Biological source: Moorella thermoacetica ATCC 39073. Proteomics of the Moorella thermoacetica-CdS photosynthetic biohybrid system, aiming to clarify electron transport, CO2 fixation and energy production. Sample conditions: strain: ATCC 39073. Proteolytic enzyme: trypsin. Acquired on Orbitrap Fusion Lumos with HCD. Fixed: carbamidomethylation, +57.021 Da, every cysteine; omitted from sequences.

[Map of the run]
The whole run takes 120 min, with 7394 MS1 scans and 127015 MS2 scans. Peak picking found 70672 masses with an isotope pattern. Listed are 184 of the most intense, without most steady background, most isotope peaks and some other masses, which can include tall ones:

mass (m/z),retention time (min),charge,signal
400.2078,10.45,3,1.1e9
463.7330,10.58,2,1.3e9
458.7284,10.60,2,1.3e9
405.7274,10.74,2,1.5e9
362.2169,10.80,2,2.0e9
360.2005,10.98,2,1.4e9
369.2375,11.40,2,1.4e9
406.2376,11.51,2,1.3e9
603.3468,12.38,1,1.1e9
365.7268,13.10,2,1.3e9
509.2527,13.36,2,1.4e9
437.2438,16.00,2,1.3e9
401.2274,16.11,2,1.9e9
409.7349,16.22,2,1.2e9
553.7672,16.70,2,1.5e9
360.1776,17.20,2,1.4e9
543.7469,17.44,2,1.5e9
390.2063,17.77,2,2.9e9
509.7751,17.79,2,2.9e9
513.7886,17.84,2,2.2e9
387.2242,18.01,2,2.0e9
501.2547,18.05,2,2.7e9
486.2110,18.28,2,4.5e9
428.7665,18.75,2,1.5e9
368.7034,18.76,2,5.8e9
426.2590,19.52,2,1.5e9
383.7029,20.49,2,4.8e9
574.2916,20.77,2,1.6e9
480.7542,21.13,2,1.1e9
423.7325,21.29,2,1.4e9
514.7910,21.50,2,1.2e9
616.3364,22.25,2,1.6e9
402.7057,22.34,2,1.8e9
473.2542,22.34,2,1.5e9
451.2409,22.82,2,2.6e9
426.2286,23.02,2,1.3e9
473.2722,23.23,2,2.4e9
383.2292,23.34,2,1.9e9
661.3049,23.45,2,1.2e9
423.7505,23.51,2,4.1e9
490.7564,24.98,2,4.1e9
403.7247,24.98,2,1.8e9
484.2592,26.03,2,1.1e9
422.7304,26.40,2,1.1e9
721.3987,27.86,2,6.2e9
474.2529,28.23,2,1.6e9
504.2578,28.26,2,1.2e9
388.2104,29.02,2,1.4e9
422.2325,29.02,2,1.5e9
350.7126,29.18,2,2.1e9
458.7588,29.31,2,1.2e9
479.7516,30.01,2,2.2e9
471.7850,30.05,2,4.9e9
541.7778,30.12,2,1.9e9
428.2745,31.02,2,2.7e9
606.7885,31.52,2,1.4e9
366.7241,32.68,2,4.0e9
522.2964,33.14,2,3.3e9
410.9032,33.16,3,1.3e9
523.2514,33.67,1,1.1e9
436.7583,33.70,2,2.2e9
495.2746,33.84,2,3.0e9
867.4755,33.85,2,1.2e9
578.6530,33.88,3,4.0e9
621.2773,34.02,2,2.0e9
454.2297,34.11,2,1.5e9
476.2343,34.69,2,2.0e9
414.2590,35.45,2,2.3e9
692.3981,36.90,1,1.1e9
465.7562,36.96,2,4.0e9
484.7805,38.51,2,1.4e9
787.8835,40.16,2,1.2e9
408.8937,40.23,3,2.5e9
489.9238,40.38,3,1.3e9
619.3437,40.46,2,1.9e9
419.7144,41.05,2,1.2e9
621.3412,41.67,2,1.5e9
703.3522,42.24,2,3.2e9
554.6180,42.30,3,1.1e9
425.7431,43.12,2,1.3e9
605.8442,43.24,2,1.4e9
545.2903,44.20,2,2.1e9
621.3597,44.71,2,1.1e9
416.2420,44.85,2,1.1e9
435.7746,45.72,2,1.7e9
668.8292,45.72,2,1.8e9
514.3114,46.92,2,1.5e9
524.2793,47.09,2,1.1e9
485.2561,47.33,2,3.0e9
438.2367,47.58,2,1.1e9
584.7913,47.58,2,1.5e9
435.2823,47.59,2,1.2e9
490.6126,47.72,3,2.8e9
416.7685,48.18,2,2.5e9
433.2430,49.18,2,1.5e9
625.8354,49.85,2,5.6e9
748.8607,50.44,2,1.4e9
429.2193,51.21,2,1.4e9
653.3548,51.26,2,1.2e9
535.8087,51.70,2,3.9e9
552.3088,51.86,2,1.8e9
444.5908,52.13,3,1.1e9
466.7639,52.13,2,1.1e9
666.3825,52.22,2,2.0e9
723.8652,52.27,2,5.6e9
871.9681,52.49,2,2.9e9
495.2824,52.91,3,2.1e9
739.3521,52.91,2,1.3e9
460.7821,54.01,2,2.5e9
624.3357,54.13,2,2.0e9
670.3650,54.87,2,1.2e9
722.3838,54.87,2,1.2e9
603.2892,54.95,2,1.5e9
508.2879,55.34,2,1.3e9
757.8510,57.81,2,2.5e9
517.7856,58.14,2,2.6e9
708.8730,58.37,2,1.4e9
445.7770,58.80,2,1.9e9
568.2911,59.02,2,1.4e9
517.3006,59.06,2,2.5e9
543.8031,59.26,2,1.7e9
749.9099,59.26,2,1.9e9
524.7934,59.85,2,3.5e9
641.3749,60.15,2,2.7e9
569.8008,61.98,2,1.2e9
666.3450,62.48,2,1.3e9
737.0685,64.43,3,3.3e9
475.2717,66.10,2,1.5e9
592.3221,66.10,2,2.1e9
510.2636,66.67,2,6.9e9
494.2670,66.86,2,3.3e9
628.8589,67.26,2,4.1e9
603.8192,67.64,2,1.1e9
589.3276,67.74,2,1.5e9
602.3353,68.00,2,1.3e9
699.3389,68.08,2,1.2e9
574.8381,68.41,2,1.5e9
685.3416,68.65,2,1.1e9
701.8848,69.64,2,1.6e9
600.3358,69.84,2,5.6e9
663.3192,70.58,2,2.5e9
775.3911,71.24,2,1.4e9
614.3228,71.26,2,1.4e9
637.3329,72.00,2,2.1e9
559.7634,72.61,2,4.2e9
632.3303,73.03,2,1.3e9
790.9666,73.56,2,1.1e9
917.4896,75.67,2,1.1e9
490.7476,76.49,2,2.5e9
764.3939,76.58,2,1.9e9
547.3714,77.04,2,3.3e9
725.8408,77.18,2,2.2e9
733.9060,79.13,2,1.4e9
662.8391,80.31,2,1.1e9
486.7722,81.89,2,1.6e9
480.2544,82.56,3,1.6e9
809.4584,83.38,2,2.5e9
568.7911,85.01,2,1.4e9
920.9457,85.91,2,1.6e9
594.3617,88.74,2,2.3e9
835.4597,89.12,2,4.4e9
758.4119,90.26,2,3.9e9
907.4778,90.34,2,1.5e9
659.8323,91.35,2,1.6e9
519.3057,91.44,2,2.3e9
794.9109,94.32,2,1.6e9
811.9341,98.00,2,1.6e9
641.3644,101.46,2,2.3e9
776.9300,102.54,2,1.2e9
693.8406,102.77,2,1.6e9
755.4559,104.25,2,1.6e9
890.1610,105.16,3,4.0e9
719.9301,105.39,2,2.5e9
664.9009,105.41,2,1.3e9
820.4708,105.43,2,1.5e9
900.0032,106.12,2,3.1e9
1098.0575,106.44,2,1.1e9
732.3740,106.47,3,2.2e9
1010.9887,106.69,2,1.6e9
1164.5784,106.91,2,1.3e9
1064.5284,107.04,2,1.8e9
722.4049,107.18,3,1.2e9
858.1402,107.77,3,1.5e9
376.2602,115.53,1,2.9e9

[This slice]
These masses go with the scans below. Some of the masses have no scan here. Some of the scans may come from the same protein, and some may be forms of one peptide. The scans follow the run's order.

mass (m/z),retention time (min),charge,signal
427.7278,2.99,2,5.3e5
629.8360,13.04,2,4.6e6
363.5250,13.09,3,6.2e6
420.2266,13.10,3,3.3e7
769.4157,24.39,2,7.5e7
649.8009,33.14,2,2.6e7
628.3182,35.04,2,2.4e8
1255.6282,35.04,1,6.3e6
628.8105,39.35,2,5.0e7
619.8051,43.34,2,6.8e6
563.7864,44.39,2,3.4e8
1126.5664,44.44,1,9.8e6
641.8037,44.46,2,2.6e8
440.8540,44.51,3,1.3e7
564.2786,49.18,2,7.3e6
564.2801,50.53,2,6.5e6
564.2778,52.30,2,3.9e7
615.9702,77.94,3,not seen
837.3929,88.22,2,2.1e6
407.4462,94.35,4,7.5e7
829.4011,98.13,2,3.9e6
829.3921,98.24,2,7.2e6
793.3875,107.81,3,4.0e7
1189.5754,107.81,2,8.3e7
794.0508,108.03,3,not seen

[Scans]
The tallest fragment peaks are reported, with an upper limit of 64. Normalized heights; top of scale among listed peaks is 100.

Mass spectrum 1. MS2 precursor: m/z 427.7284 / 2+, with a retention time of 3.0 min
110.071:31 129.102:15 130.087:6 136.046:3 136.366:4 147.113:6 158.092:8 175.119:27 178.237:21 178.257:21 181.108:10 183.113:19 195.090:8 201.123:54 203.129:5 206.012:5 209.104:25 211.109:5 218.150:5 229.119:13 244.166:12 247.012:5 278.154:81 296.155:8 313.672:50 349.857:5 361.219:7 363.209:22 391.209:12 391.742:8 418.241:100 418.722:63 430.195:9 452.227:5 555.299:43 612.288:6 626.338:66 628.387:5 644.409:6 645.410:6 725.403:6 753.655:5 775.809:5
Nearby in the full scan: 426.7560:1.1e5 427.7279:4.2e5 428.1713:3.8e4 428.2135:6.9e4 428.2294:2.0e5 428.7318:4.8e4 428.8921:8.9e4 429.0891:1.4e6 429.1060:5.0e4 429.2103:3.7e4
Peak annotations:
y1 175.12
y3 361.22
y4 418.24
y5 555.30
y5^2 278.15
y6 626.34
y6^2 313.67
y7 725.40
y7^2 363.21
b2 229.12
y1-NH3 158.09
b2-H2O 211.11
a2 201.12
precursor-H2O^2 418.72
int AH-CO 181.11
int HG 195.09
int AH 209.10
imm H 110.07
Peptide call: EVAHGSVR, probability 99%
Source protein: Cysteine desulfurase IscS (iscS, Q2RHY5)

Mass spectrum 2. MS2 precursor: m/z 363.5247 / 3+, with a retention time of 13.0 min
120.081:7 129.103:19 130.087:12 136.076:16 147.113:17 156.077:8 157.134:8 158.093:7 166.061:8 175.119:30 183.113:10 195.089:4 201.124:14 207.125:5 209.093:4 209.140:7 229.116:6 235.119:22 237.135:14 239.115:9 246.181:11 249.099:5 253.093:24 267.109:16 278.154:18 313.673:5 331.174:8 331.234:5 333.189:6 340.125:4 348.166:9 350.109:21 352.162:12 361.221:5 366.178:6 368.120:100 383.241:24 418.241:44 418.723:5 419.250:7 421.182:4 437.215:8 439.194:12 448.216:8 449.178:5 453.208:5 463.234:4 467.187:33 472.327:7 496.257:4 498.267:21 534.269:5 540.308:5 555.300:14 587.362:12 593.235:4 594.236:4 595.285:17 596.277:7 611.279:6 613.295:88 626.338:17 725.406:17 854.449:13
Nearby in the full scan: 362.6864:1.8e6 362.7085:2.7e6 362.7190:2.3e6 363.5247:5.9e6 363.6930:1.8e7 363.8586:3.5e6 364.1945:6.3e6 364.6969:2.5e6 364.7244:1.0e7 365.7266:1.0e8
Against scan 1, this peptide measures about 234.11 Da heavier. Shared peaks include scan 1's y1, y3, y4, y5, y5^2, y6, y6^2 and y7. Shifted by that mass: scan 1's b2 to 463.23 (b4 here).
Peak annotations:
y1 175.12
y3 361.22
y4 418.24
y5 555.30
y5^2 278.15
y6 626.34
y6^2 313.67
y7 725.41
y8 854.45
y9^2 496.26
y9^3 331.17
b2 235.12
b4 463.23
b5 534.27
y1-NH3 158.09
y8-H2O^2 418.72
a2 207.13
int HEV-H2O 348.17
int HEV 366.18
int HEVA 437.22
Peptide call: PHEVAHGSVR, probability 99%
Source protein: Cysteine desulfurase IscS (iscS, Q2RHY5)

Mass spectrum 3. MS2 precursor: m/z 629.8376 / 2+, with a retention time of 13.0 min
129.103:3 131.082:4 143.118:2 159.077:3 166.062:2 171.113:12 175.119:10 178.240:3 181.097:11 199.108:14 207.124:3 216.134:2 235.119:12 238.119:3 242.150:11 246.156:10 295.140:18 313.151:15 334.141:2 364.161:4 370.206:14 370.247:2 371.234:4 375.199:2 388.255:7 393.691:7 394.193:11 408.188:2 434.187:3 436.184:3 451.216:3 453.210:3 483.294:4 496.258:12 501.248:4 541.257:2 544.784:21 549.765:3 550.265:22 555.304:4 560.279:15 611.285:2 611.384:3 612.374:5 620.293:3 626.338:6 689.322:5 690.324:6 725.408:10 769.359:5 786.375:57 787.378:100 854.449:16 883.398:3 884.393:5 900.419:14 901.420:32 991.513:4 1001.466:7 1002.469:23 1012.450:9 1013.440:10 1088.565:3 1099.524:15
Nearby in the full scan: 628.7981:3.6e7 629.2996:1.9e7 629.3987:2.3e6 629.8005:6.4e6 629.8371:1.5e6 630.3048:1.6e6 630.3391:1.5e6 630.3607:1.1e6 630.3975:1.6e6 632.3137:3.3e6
Compared with scan 2, this peptide measures about 170.11 Da heavier. Recurring here: scan 2's y1, y5, y6, y7, y8 and y9^2.
Peak annotations:
y1 175.12
y5 555.30
y6 626.34
y7 725.41
y8 854.45
y9 991.51
y9^2 496.26
y10 1088.57
y10^2 544.78
b2 171.11
a2 143.12
Peptide call: GIPHEVAHGSVR, probability 99%
Source protein: Cysteine desulfurase IscS (iscS, Q2RHY5)

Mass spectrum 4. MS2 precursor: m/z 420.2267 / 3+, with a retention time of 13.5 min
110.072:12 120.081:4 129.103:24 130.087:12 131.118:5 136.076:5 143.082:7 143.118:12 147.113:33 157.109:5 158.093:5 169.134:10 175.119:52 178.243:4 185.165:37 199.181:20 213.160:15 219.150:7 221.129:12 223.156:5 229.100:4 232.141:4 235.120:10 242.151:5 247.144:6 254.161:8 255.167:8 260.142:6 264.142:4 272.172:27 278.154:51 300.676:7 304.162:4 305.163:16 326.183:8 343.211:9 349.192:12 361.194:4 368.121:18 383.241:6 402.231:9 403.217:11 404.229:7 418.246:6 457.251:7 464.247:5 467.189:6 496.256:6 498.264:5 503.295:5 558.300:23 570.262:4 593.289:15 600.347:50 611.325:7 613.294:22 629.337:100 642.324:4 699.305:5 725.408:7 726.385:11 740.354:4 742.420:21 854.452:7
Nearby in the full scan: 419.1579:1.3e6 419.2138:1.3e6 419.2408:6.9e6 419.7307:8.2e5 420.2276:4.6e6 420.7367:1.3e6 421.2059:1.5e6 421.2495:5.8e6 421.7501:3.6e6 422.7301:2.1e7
Same neutral mass as scan 3, at another charge and at about the same time. Shared peaks include that scan's y1, y7, y8 and y9^2.
Peak annotations:
y1 175.12
y4 418.25
y5^2 278.15
y7 725.41
y8 854.45
y9^2 496.26
y1-H2O 157.11
y1-NH3 158.09
y3-H2O 343.21
y6-NH3^2 305.16
a2 143.12
imm H 110.07
Peptide call: GIPHEVAHGSVR, probability 99%
Source protein: Cysteine desulfurase IscS (iscS, Q2RHY5)

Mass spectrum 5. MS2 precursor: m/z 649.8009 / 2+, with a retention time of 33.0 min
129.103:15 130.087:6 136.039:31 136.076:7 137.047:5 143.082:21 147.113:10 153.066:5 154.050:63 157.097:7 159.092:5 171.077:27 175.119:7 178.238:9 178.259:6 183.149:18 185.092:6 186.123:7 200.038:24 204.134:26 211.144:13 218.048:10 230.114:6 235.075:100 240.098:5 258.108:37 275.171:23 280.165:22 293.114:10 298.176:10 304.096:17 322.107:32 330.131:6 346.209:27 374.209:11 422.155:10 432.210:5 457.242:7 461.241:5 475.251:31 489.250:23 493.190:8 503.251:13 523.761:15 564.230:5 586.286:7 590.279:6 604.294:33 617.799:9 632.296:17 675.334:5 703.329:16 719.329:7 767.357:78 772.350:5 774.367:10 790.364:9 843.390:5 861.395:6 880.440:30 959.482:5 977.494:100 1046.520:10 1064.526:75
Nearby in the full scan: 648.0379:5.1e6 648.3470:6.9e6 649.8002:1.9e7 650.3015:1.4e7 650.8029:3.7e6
Peak annotations:
y1 147.11
y2 204.13
y3 275.17
y4 346.21
y5 475.25
y6 604.29
y7 767.36
y8 880.44
y9 977.49
y9^2 489.25
y10 1064.53
b2 235.08
b3 322.11
y1-H2O 129.10
y1-NH3 130.09
y2-H2O 186.12
y5-H2O 457.24
y6-H2O 586.29
y8-NH3^2 432.21
y9-H2O 959.48
y10-H2O 1046.52
y10-H2O^2 523.76
b2-CH4SO 171.08
b3-CH4SO 258.11
b3-H2O 304.10
precursor-CH4SO^2 617.80
int AA 143.08
int SP-CO 157.10
int PL-CO 183.15
int SP 185.09
int PL 211.14
int SPL-H2O 280.17
int YE 293.11
int SPL 298.18
int EEA 330.13
int PLY 374.21
int YEE 422.16
int SPLY 461.24
int YEEA 493.19
int PLYE 503.25
int PLYEE 632.30
int PLYEEA 703.33
imm Y 136.08
Peptide call: SM(+15.99)SPLYEEAAGK, probability 99%
Source protein: Cysteine desulfurase IscS (iscS, Q2RHY5)

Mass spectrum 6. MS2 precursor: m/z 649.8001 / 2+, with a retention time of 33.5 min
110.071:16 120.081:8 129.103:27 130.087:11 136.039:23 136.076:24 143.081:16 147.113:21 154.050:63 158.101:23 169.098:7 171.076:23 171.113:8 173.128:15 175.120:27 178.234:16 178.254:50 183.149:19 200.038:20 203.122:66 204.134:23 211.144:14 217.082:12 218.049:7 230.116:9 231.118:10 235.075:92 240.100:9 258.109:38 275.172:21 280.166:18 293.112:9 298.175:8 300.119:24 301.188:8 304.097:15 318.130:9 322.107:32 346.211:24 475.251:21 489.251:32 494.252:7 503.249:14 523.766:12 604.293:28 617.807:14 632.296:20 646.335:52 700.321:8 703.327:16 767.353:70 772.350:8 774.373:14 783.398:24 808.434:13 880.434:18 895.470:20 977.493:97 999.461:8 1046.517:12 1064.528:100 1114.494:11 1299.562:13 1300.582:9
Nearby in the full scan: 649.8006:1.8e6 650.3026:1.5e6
Same precursor as scan 5 and at about the same time. The peaks in common include that scan's y4, y5, y6, y7, y8, y9, y9^2 and y10.
Peak annotations:
y1 147.11
y2 204.13
y3 275.17
y4 346.21
y5 475.25
y6 604.29
y7 767.35
y8 880.43
y9 977.49
y9^2 489.25
y10 1064.53
b2 235.08
b3 322.11
y1-H2O 129.10
y1-NH3 130.09
y10-H2O 1046.52
y10-H2O^2 523.77
b2-CH4SO 171.08
b3-CH4SO 258.11
b3-H2O 304.10
int AA 143.08
int PL-CO 183.15
int PL 211.14
int SPL-H2O 280.17
int YE 293.11
int SPL 298.18
int PLYE 503.25
int PLYEE 632.30
int PLYEEA 703.33
imm Y 136.08
Peptide call: SM(+15.99)SPLYEEAAGK, probability 99%
Source protein: Cysteine desulfurase IscS (iscS, Q2RHY5)

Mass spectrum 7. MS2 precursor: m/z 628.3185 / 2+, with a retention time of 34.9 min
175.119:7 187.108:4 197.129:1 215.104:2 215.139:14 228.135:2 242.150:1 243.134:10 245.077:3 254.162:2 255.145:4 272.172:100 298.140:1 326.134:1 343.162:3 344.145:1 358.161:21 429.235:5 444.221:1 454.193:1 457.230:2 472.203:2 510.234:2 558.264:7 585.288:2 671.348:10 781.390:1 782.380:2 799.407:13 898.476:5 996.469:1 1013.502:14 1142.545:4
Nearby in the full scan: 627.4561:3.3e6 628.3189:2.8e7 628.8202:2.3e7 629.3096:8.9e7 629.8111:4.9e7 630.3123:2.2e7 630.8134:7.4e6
Peak annotations:
y1 175.12
y2 272.17
y4 444.22
y5 558.26
y6 671.35
y7 799.41
y8 898.48
y9 1013.50
y10 1142.55
b2 243.13
b3 358.16
b4 457.23
b5 585.29
y2-H2O 254.16
y2-NH3 255.15
y7-H2O 781.39
y7-NH3 782.38
y9-NH3 996.47
a2 215.14
a4 429.24
int DV-CO 187.11
int DV 215.10
int VQ 228.14
int QL 242.15
int ED 245.08
int EDV-H2O 326.13
int DVQ 343.16
int EDV 344.15
int EDVQ 472.20
Peptide call: IEDVQLNGDPR, probability 99%
Source protein: Cysteine desulfurase IscS (iscS, Q2RHY5)

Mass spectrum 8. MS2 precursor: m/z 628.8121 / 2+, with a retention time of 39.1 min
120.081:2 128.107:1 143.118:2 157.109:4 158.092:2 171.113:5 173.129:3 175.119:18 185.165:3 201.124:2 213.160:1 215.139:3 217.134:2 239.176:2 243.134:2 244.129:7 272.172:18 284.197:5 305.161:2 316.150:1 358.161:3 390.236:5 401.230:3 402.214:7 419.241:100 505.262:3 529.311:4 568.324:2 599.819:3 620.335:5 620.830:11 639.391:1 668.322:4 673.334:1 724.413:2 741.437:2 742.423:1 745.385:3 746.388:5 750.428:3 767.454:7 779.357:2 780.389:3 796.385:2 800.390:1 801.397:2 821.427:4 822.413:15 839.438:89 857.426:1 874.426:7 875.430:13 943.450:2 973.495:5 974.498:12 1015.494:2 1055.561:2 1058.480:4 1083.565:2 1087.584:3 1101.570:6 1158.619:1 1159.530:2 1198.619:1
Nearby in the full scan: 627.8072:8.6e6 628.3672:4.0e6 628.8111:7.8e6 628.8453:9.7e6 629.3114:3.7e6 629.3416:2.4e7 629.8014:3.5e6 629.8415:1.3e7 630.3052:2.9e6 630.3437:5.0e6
Peak annotations: -
Peptide call: none found

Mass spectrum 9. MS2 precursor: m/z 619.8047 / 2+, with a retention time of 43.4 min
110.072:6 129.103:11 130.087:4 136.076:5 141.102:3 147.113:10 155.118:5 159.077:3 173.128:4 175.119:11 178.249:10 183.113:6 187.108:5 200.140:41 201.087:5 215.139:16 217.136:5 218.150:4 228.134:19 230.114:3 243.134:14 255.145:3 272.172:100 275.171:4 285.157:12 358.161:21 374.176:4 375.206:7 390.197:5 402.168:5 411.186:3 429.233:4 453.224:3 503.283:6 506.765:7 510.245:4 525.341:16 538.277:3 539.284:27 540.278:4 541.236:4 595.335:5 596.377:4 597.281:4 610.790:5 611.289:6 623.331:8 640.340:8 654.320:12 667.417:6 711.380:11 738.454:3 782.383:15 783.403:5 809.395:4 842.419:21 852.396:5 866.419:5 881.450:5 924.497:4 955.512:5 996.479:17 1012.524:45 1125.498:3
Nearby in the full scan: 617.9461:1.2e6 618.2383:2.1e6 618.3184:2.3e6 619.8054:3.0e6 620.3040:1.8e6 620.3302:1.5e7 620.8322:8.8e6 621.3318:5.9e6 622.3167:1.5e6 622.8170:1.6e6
Relative to scan 7, the neutral mass is about 17.03 Da lighter. Recurring here: that scan's b2, b3, y1 and y2. Shifted by that mass: scan 7's y5 to 541.24, y6 to 654.32, y7 to 782.38, y8 to 881.45, y9 to 996.48.
Peak annotations:
y1 175.12
y2 272.17
y5 541.24
y6 654.32
y7 782.38
y8 881.45
y9 996.48
b2 243.13
b3 358.16
y2-NH3 255.15
a2 215.14
precursor-NH3^2 611.29
Peptide call: IEDVQLN(-17.03)GDPR, probability 70%
Source protein: Cysteine desulfurase IscS (iscS, Q2RHY5), if the peptide is right

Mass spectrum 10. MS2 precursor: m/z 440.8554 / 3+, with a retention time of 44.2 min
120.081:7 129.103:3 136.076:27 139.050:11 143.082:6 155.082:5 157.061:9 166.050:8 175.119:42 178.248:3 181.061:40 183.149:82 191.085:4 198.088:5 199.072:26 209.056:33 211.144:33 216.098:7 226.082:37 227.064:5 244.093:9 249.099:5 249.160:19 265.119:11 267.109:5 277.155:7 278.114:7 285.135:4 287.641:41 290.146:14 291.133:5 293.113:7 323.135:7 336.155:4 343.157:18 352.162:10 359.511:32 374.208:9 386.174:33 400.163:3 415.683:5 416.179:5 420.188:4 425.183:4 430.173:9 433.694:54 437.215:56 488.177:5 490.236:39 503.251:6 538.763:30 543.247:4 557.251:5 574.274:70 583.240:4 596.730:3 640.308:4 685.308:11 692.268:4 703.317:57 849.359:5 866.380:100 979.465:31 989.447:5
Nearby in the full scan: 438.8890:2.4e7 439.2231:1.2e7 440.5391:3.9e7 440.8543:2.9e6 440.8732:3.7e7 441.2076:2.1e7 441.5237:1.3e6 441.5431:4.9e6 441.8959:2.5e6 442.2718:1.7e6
Peak annotations:
y1 175.12
y2 290.15
y3 437.22
y6^2 416.18
b2 155.08
y3-NH3 420.19
imm F 120.08
Peptide call: PGGMFCSFFDR, probability 75%

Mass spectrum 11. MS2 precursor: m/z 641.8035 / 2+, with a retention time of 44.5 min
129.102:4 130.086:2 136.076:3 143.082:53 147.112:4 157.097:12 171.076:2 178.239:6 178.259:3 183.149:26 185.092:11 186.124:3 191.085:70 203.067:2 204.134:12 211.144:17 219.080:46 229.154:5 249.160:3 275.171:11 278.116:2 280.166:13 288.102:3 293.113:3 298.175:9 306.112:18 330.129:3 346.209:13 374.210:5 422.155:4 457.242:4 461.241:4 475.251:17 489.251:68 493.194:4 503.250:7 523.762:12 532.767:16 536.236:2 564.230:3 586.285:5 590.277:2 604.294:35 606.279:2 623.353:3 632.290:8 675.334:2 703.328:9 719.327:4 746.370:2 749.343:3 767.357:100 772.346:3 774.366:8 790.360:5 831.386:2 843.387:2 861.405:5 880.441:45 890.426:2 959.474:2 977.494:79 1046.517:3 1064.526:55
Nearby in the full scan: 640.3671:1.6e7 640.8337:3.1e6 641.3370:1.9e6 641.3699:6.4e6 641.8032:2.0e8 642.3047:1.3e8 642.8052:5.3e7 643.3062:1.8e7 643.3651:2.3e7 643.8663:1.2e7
Relative to scan 6, this peptide measures about 15.99 Da lighter. The peaks in common include scan 6's y4, y5, y6, y7, y8, y9, y9^2 and y10. Shifted by that mass: that scan's b2 to 219.08, b3 to 306.11.
Peak annotations:
y1 147.11
y2 204.13
y3 275.17
y4 346.21
y5 475.25
y6 604.29
y7 767.36
y8 880.44
y9 977.49
y9^2 489.25
y10 1064.53
y10^2 532.77
b2 219.08
b3 306.11
y1-H2O 129.10
y1-NH3 130.09
y2-H2O 186.12
y5-H2O 457.24
y6-H2O 586.29
y7-H2O 749.34
y10-H2O 1046.52
y10-H2O^2 523.76
b3-H2O 288.10
a2 191.09
a3 278.12
int AA 143.08
int SP-CO 157.10
int PL-CO 183.15
int SP 185.09
int PL 211.14
int SPL-H2O 280.17
int YE 293.11
int SPL 298.18
int EEA 330.13
int PLY 374.21
int YEE 422.16
int SPLY 461.24
int YEEA 493.19
int PLYE 503.25
int PLYEE 632.29
int PLYEEA 703.33
imm Y 136.08
Peptide call: SMSPLYEEAAGK, probability 99%
Source protein: Cysteine desulfurase IscS (iscS, Q2RHY5)

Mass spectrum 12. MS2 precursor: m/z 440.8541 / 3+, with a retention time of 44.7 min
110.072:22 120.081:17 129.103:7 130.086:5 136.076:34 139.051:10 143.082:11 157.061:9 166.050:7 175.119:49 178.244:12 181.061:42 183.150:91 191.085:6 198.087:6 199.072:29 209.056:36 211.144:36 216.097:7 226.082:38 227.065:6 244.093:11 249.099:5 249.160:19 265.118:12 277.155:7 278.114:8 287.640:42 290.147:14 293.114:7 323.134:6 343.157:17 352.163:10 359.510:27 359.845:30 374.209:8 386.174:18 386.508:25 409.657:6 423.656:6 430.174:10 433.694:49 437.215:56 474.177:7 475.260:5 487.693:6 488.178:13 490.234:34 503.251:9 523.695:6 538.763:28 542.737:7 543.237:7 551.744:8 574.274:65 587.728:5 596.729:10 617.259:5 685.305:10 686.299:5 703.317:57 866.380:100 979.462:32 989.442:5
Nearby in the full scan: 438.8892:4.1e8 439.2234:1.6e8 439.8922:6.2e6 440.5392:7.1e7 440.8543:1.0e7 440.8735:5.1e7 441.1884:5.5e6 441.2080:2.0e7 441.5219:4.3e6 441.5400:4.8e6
Peak annotations:
y5 475.26
y10^2 551.74
y11^2 617.26
y1-H2O 129.10
y1-NH3 130.09
y10-H2O^2 542.74
y10-NH3^2 543.24
a2 191.09
a3 278.11
imm Y 136.08
Peptide call: SMSPLYEEAAGK + a calcium ion in place of two protons (+37.947 Da) (site open), probability 30%
Source protein: Cysteine desulfurase IscS (iscS, Q2RHY5), if the peptide is right

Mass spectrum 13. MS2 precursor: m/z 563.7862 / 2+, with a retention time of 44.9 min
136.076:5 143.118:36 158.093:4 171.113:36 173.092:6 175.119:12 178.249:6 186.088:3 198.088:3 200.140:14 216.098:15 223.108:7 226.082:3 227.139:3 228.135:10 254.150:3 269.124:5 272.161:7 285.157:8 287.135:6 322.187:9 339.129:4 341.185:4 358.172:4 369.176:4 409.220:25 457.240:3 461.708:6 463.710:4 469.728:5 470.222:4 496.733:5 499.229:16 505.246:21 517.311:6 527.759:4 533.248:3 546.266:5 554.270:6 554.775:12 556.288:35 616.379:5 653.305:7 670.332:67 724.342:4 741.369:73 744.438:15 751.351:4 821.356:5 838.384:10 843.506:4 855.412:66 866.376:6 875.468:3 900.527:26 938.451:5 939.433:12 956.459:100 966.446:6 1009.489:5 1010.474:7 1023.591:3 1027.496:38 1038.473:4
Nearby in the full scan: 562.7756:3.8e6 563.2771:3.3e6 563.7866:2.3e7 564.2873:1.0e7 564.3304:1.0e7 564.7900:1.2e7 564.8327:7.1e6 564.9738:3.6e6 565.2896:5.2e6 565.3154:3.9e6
Peak annotations:
y1 175.12
y2 322.19
y3 409.22
y4 556.29
y5 670.33
y6 741.37
y7 855.41
y8 956.46
y9 1027.50
b2 171.11
b3 272.16
b5 457.24
y1-NH3 158.09
y5-NH3 653.31
y6-NH3 724.34
y7-NH3 838.38
y8-H2O 938.45
y8-NH3 939.43
y8-H2O^2 469.73
y8-NH3^2 470.22
y9-H2O 1009.49
y9-NH3 1010.47
y9-H2O^2 505.25
b3-H2O 254.15
b4-NH3 369.18
a2 143.12
precursor-H2O^2 554.78
int AT 173.09
int NA 186.09
int TN-H2O 198.09
int TN 216.10
int ATN-H2O 269.12
int ATN 287.14
int ATNA 358.17
Peptide call: VATNANFSFR, probability 99%
Source protein: Cysteine desulfurase IscS (iscS, Q2RHY5)
Apparently also in the isolation window: NLGVQVTIQR (2+), giving b2 228.14, b3 285.16, y4 517.31, y5 616.38, y6 744.44, y7 843.51, y8 900.53

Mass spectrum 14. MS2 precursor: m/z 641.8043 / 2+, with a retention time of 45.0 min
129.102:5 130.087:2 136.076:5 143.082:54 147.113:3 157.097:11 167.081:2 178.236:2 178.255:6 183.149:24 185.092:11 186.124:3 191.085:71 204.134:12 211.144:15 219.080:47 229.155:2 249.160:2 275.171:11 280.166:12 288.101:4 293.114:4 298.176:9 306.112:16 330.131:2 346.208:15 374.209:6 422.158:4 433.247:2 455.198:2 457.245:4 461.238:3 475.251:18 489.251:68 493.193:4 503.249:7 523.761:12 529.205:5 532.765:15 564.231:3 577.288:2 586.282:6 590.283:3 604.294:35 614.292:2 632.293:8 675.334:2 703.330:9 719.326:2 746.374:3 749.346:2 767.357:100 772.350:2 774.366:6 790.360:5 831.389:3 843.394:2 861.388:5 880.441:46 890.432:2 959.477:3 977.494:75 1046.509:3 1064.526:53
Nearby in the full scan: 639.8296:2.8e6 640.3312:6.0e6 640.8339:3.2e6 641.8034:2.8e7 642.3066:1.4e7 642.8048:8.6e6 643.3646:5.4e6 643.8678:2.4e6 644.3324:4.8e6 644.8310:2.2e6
Same precursor as scan 11 and at about the same time. The peaks in common include that scan's y5, y6, y7, y8, y9, y9^2, y10 and y10^2.
Peak annotations:
y1 147.11
y2 204.13
y3 275.17
y4 346.21
y5 475.25
y6 604.29
y7 767.36
y8 880.44
y9 977.49
y9^2 489.25
y10 1064.53
y10^2 532.77
b2 219.08
b3 306.11
y1-H2O 129.10
y1-NH3 130.09
y2-H2O 186.12
y5-H2O 457.25
y6-H2O 586.28
y7-H2O 749.35
y9-H2O 959.48
y10-H2O 1046.51
y10-H2O^2 523.76
b3-H2O 288.10
a2 191.09
int AA 143.08
int SP-CO 157.10
int SP-H2O 167.08
int PL-CO 183.15
int SP 185.09
int PL 211.14
int SPL-H2O 280.17
int YE 293.11
int SPL 298.18
int EEA 330.13
int PLY 374.21
int YEE 422.16
int SPLY 461.24
int YEEA 493.19
int PLYE 503.25
int PLYEE 632.29
int PLYEEA 703.33
imm Y 136.08
Peptide call: SMSPLYEEAAGK, probability 99%
Source protein: Cysteine desulfurase IscS (iscS, Q2RHY5)

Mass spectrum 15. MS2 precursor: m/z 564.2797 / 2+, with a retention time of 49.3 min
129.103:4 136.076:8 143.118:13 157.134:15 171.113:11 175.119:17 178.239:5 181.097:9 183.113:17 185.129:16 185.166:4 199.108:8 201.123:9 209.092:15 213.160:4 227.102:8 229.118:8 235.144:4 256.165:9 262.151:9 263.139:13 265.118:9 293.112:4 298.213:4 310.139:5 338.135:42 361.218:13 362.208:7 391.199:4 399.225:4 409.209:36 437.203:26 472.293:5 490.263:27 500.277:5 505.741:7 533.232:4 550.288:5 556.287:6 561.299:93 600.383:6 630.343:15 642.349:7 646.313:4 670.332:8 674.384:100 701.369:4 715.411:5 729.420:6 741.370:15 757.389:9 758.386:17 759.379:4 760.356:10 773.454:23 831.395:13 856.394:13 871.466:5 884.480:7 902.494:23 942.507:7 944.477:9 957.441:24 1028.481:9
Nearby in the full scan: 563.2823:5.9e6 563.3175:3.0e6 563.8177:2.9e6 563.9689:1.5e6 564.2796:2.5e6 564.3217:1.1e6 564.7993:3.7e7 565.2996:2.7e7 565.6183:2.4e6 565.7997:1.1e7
Relative to scan 13, the neutral mass is about 0.99 Da heavier. Shared peaks include that scan's b2, y1, y4, y5 and y6. Shifted by that mass: scan 13's y7 to 856.39, y8 to 957.44, y9 to 1028.48.
Peak annotations:
y1 175.12
y4 556.29
y5 670.33
y6 741.37
y7 856.39
y8 957.44
y9 1028.48
b2 171.11
y9-H2O^2 505.74
a2 143.12
Peptide call: VATN(+0.98)ANFSFR, probability 90%
Source protein: Cysteine desulfurase IscS (iscS, Q2RHY5)

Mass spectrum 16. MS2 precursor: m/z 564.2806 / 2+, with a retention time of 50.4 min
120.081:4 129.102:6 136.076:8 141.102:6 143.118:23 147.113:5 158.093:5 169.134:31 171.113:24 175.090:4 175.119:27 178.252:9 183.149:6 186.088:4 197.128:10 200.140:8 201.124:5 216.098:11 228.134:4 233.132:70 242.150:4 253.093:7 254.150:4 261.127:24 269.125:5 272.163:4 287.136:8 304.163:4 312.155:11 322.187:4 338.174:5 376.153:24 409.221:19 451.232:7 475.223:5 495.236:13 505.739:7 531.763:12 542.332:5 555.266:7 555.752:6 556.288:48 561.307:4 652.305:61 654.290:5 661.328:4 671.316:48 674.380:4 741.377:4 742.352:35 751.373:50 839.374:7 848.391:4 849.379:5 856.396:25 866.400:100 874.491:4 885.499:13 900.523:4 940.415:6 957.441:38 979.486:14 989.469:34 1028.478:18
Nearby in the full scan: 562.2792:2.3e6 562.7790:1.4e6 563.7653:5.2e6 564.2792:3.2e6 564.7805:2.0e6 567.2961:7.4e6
The same precursor as scan 15. A modification may sit on another residue here, which would move the fragments between the two sites. Shared peaks include scan 15's b2, y1, y4, y7, y8 and y9.
Peak annotations:
y1 175.12
y2 322.19
y3 409.22
y4 556.29
y5 671.32
y6 742.35
y7 856.40
y8 957.44
y9 1028.48
b2 171.11
b3 272.16
y1-NH3 158.09
y5-NH3 654.29
y7-NH3 839.37
y8-NH3 940.42
y9-H2O^2 505.74
b3-H2O 254.15
a2 143.12
int ATN-H2O 269.13
int ATN 287.14
imm F 120.08
Peptide call: VATNAN(+0.98)FSFR, probability 99%
Source protein: Cysteine desulfurase IscS (iscS, Q2RHY5)

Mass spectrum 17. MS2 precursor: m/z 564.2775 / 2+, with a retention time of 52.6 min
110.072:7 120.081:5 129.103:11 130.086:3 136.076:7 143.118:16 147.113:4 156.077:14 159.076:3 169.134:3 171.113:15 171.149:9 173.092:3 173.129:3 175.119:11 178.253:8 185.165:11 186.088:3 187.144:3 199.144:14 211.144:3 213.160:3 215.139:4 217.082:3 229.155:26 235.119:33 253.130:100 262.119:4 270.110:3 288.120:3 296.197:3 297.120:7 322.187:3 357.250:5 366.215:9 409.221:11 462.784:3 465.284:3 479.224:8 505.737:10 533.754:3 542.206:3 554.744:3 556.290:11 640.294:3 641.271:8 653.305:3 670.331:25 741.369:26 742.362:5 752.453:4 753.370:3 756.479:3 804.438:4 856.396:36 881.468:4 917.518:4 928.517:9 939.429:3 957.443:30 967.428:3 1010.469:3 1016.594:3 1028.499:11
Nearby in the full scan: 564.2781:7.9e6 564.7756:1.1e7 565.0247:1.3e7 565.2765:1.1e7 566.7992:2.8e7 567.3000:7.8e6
The same precursor as scan 15, but 3 min later. Recurring here: that scan's b2, y1, y4, y5, y6, y7 and y8.
Peak annotations:
y1 175.12
y2 322.19
y3 409.22
y4 556.29
y5 670.33
y6 741.37
y7 856.40
y8 957.44
y8^2 479.22
b2 171.11
y5-NH3 653.31
y8-H2O 939.43
y9-H2O 1010.47
y9-H2O^2 505.74
a2 143.12
int ATN(+0.98)-H2O 270.11
int ATN(+0.98) 288.12
imm F 120.08
Peptide call: VATN(+0.98)ANFSFR, probability 99%
Source protein: Cysteine desulfurase IscS (iscS, Q2RHY5)

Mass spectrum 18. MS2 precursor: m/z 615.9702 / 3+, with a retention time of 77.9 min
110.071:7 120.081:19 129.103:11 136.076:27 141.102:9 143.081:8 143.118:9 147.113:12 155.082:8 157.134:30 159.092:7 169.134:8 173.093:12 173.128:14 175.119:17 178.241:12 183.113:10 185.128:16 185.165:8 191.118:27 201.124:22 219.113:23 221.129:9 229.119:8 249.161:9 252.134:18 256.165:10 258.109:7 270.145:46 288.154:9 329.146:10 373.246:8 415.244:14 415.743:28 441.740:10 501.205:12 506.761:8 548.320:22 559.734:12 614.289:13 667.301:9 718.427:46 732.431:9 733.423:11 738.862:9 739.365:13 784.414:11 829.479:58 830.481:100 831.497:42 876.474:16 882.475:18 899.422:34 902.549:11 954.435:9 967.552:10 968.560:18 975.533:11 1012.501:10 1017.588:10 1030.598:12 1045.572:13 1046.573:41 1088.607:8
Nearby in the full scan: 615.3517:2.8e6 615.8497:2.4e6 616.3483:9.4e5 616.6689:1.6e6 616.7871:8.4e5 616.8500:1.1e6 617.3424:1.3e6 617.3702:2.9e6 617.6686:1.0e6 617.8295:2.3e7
Peak annotations: -
Peptide call: unidentified
Seems to contain ions of: AAADALGLPLYR (2+), giving b2 143.08, y1 175.12, b4 329.15, y4 548.32, y6 718.43, y8 902.55, y10 1088.61

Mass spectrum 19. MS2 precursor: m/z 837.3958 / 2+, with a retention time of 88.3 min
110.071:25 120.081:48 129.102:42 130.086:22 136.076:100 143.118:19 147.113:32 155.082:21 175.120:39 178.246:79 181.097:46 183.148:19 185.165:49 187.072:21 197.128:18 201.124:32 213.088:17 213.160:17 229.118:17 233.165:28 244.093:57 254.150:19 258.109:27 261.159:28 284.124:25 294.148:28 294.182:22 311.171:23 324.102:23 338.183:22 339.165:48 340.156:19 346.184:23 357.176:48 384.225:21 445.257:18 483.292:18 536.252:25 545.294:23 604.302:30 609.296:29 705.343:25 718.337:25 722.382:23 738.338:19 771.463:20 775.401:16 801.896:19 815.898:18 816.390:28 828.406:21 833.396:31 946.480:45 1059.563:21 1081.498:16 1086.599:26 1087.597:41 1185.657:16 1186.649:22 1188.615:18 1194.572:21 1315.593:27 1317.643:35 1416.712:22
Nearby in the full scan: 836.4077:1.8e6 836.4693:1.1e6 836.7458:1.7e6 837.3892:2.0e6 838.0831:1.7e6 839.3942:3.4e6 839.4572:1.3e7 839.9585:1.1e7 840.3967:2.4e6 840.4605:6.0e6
Peak annotations:
y1 147.11
y2 294.15
y5 609.30
y6 722.38
b2 324.10
y1-H2O 129.10
y1-NH3 130.09
y5-CH4SO 545.29
y6-NH3 705.34
y7-CH4SO 771.46
imm Y 136.08
Peptide call: YCEGESILLSLDM(+15.99)K, probability 90%
Source protein: Cysteine desulfurase IscS (iscS, Q2RHY5)
Apparently also in the isolation window: QEVEELLQMEVGGGR (2+), giving y1 175.12, b2 258.11, y4 346.18, b3 357.18, y5 445.26, y8 833.40, y9 946.48, y10 1059.56, y11 1188.62, y12 1317.64, y13 1416.71

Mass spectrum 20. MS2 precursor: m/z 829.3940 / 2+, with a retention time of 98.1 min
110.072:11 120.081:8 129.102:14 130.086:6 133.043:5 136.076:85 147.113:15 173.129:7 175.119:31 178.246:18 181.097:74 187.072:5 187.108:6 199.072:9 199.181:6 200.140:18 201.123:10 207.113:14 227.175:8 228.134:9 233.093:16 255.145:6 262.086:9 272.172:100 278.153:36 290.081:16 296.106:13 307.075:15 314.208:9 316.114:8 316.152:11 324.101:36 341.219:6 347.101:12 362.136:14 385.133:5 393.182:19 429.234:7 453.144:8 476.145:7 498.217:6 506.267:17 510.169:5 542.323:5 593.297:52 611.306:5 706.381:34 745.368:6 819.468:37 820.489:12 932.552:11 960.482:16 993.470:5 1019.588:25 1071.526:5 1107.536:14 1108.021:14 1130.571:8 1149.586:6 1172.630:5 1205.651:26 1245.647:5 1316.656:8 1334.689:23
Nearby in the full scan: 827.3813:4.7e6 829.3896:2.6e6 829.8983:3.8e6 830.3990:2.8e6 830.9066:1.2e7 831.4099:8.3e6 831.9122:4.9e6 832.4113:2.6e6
Relative to scan 19, this peptide measures about 16.00 Da lighter. The peaks in common include scan 19's b2 and y1. Moved by the same mass: that scan's y5 to 593.30, y6 to 706.38.
Peak annotations:
y1 147.11
y2 278.15
y3 393.18
y4 506.27
y5 593.30
y6 706.38
y7 819.47
y8 932.55
y9 1019.59
y11 1205.65
y12 1334.69
b2 324.10
b3 453.14
b4 510.17
y1-H2O 129.10
y1-NH3 130.09
a2 296.11
int SI-CO 173.13
int EG 187.07
int IL-CO 199.18
int SI 201.12
int IL 227.18
int CE-CO 262.09
int CE 290.08
int SIL 314.21
int EGE 316.11
int SLD 316.15
int CEG 347.10
int LSLD 429.23
int CEGE 476.15
imm C(cam) 133.04
imm Y 136.08
Peptide call: YCEGESILLSLDMK, probability 99%
Source protein: Cysteine desulfurase IscS (iscS, Q2RHY5)

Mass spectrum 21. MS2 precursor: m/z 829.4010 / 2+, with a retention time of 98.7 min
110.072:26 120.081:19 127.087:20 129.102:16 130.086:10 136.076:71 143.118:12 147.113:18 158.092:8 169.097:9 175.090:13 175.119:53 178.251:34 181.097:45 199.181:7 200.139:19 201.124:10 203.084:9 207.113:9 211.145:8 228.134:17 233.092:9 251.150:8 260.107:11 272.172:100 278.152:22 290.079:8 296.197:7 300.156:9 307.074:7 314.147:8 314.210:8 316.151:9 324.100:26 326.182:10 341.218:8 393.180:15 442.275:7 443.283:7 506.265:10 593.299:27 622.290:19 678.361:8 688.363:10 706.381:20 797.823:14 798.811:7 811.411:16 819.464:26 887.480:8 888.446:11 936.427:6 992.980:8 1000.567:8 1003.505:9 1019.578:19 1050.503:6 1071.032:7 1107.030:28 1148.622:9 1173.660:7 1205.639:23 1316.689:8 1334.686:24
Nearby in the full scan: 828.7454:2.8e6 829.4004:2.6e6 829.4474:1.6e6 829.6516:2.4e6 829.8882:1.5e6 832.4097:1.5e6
Same precursor as scan 20. The peaks in common include that scan's y3, y4, y5, y6, y7, y9, y11 and y12.
Peak annotations:
y1 147.11
y2 278.15
y3 393.18
y4 506.27
y5 593.30
y6 706.38
y7 819.46
y9 1019.58
y10 1148.62
y11 1205.64
y12 1334.69
b2 324.10
y1-H2O 129.10
y1-NH3 130.09
y6-H2O 688.36
y12-H2O 1316.69
int SIL-H2O 296.20
int SIL 314.21
int SLD 316.15
imm Y 136.08
Peptide call: YCEGESILLSLDMK, probability 90%
Source protein: Cysteine desulfurase IscS (iscS, Q2RHY5)

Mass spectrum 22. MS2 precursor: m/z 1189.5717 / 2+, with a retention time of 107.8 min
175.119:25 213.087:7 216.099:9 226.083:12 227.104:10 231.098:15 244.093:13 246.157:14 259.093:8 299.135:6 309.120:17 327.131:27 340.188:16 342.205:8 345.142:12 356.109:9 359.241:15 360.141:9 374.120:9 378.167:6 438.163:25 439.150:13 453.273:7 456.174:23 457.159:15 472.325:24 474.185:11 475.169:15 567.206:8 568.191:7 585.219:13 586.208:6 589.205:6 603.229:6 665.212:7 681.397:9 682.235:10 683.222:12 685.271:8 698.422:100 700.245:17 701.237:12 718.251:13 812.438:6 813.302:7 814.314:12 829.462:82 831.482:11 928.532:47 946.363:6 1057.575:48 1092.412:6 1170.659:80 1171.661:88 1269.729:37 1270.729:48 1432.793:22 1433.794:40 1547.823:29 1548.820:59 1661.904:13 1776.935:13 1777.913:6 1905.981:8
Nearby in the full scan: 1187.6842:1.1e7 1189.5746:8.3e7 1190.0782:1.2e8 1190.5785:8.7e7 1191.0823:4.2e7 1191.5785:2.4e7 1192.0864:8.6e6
Peak annotations:
y1 175.12
y2 246.16
y3 359.24
y4 472.33
y6 698.42
y7 829.46
y8 928.53
y9 1057.58
y10 1170.66
y11 1269.73
y12 1432.79
y13 1547.82
b2 244.09
b3 345.14
b4 474.19
b5 603.23
b6 718.25
b8 946.36
y6-NH3 681.40
y7-NH3 812.44
b2-H2O 226.08
b3-H2O 327.13
b4-H2O 456.17
b4-NH3 457.16
b5-H2O 585.22
b6-H2O 700.25
b7-NH3 814.31
b9-NH3 1092.41
a2 216.10
int TE-H2O 213.09
int PE 227.10
int TE 231.10
int EE 259.09
int PEI 340.19
int VLE 342.21
int EED-H2O 356.11
int TEE 360.14
int EED 374.12
int DYV 378.17
int PEII 453.27
int TEED 475.17
y10 13C 1171.66
y11 13C 1270.73
Peptide call: ENTEEDIDYVLEVMPEIIAR, probability 99%
Source protein: Cysteine desulfurase IscS (iscS, Q2RHY5)

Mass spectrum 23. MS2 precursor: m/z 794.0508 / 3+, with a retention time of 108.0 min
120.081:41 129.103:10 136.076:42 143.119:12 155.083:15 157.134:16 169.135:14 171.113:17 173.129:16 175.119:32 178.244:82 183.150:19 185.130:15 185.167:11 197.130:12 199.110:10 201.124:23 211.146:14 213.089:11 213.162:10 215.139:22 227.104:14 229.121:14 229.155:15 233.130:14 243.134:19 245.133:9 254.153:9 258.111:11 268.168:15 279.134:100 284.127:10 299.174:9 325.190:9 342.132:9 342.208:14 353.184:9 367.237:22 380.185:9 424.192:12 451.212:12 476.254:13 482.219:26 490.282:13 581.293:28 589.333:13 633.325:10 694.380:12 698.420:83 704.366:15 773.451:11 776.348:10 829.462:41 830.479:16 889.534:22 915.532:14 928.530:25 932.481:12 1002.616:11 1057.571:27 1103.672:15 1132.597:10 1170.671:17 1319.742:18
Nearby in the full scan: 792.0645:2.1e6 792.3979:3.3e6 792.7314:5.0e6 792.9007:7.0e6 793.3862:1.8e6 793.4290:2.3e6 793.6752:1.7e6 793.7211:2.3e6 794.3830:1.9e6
Peak annotations:
y1 175.12
y6 698.42
y7 829.46
y8 928.53
y9 1057.57
imm Y 136.08
Peptide call: EN(+0.98)TEEDIDYVLEVMPEIIAR as its M+1 isotope, probability 75% / ENTEEDIDYVLEVMPEIIAR as its M+2 isotope, probability 15%
Source protein: Cysteine desulfurase IscS (iscS, Q2RHY5)

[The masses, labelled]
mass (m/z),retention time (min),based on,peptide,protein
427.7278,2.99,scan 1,EVAHGSVR,iscS
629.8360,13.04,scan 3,GIPHEVAHGSVR,iscS
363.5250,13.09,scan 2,PHEVAHGSVR,iscS
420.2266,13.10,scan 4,GIPHEVAHGSVR,iscS
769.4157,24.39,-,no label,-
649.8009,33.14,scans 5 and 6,SM(+15.99)SPLYEEAAGK,iscS
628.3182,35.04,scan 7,IEDVQLNGDPR,iscS
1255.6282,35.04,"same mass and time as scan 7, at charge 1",IEDVQLNGDPR,iscS
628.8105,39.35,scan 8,no label,-
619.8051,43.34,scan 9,IEDVQLN(-17.03)GDPR (uncertain),"iscS, if the peptide is right"
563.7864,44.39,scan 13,VATNANFSFR,iscS
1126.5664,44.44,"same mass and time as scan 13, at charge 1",VATNANFSFR,iscS
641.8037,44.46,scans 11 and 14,SMSPLYEEAAGK,iscS
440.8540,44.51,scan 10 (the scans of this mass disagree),PGGMFCSFFDR (uncertain),-
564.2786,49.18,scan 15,VATN(+0.98)ANFSFR,iscS
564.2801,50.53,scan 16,VATNAN(+0.98)FSFR,iscS
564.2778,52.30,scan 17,VATN(+0.98)ANFSFR,iscS
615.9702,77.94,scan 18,no label,-
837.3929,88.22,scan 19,YCEGESILLSLDM(+15.99)K,iscS
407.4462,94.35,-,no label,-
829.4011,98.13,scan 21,YCEGESILLSLDMK,iscS
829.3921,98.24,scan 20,YCEGESILLSLDMK,iscS
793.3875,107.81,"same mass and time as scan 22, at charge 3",ENTEEDIDYVLEVMPEIIAR,iscS
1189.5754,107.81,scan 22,ENTEEDIDYVLEVMPEIIAR,iscS
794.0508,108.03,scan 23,EN(+0.98)TEEDIDYVLEVMPEIIAR as its M+1 isotope (uncertain),iscS

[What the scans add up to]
- Scans 1, 2, 3, 4, 5, 6, 7, 11, 13, 14, 15, 16, 17, 19, 20, 21, 22 and 23: 8 peptides of Cysteine desulfurase IscS (iscS, Q2RHY5). These scans cover residues 280-290, 293-316, 341-352, 358-377 and 380-391 of its 392 residues. Scans 9 and 12 may belong here too.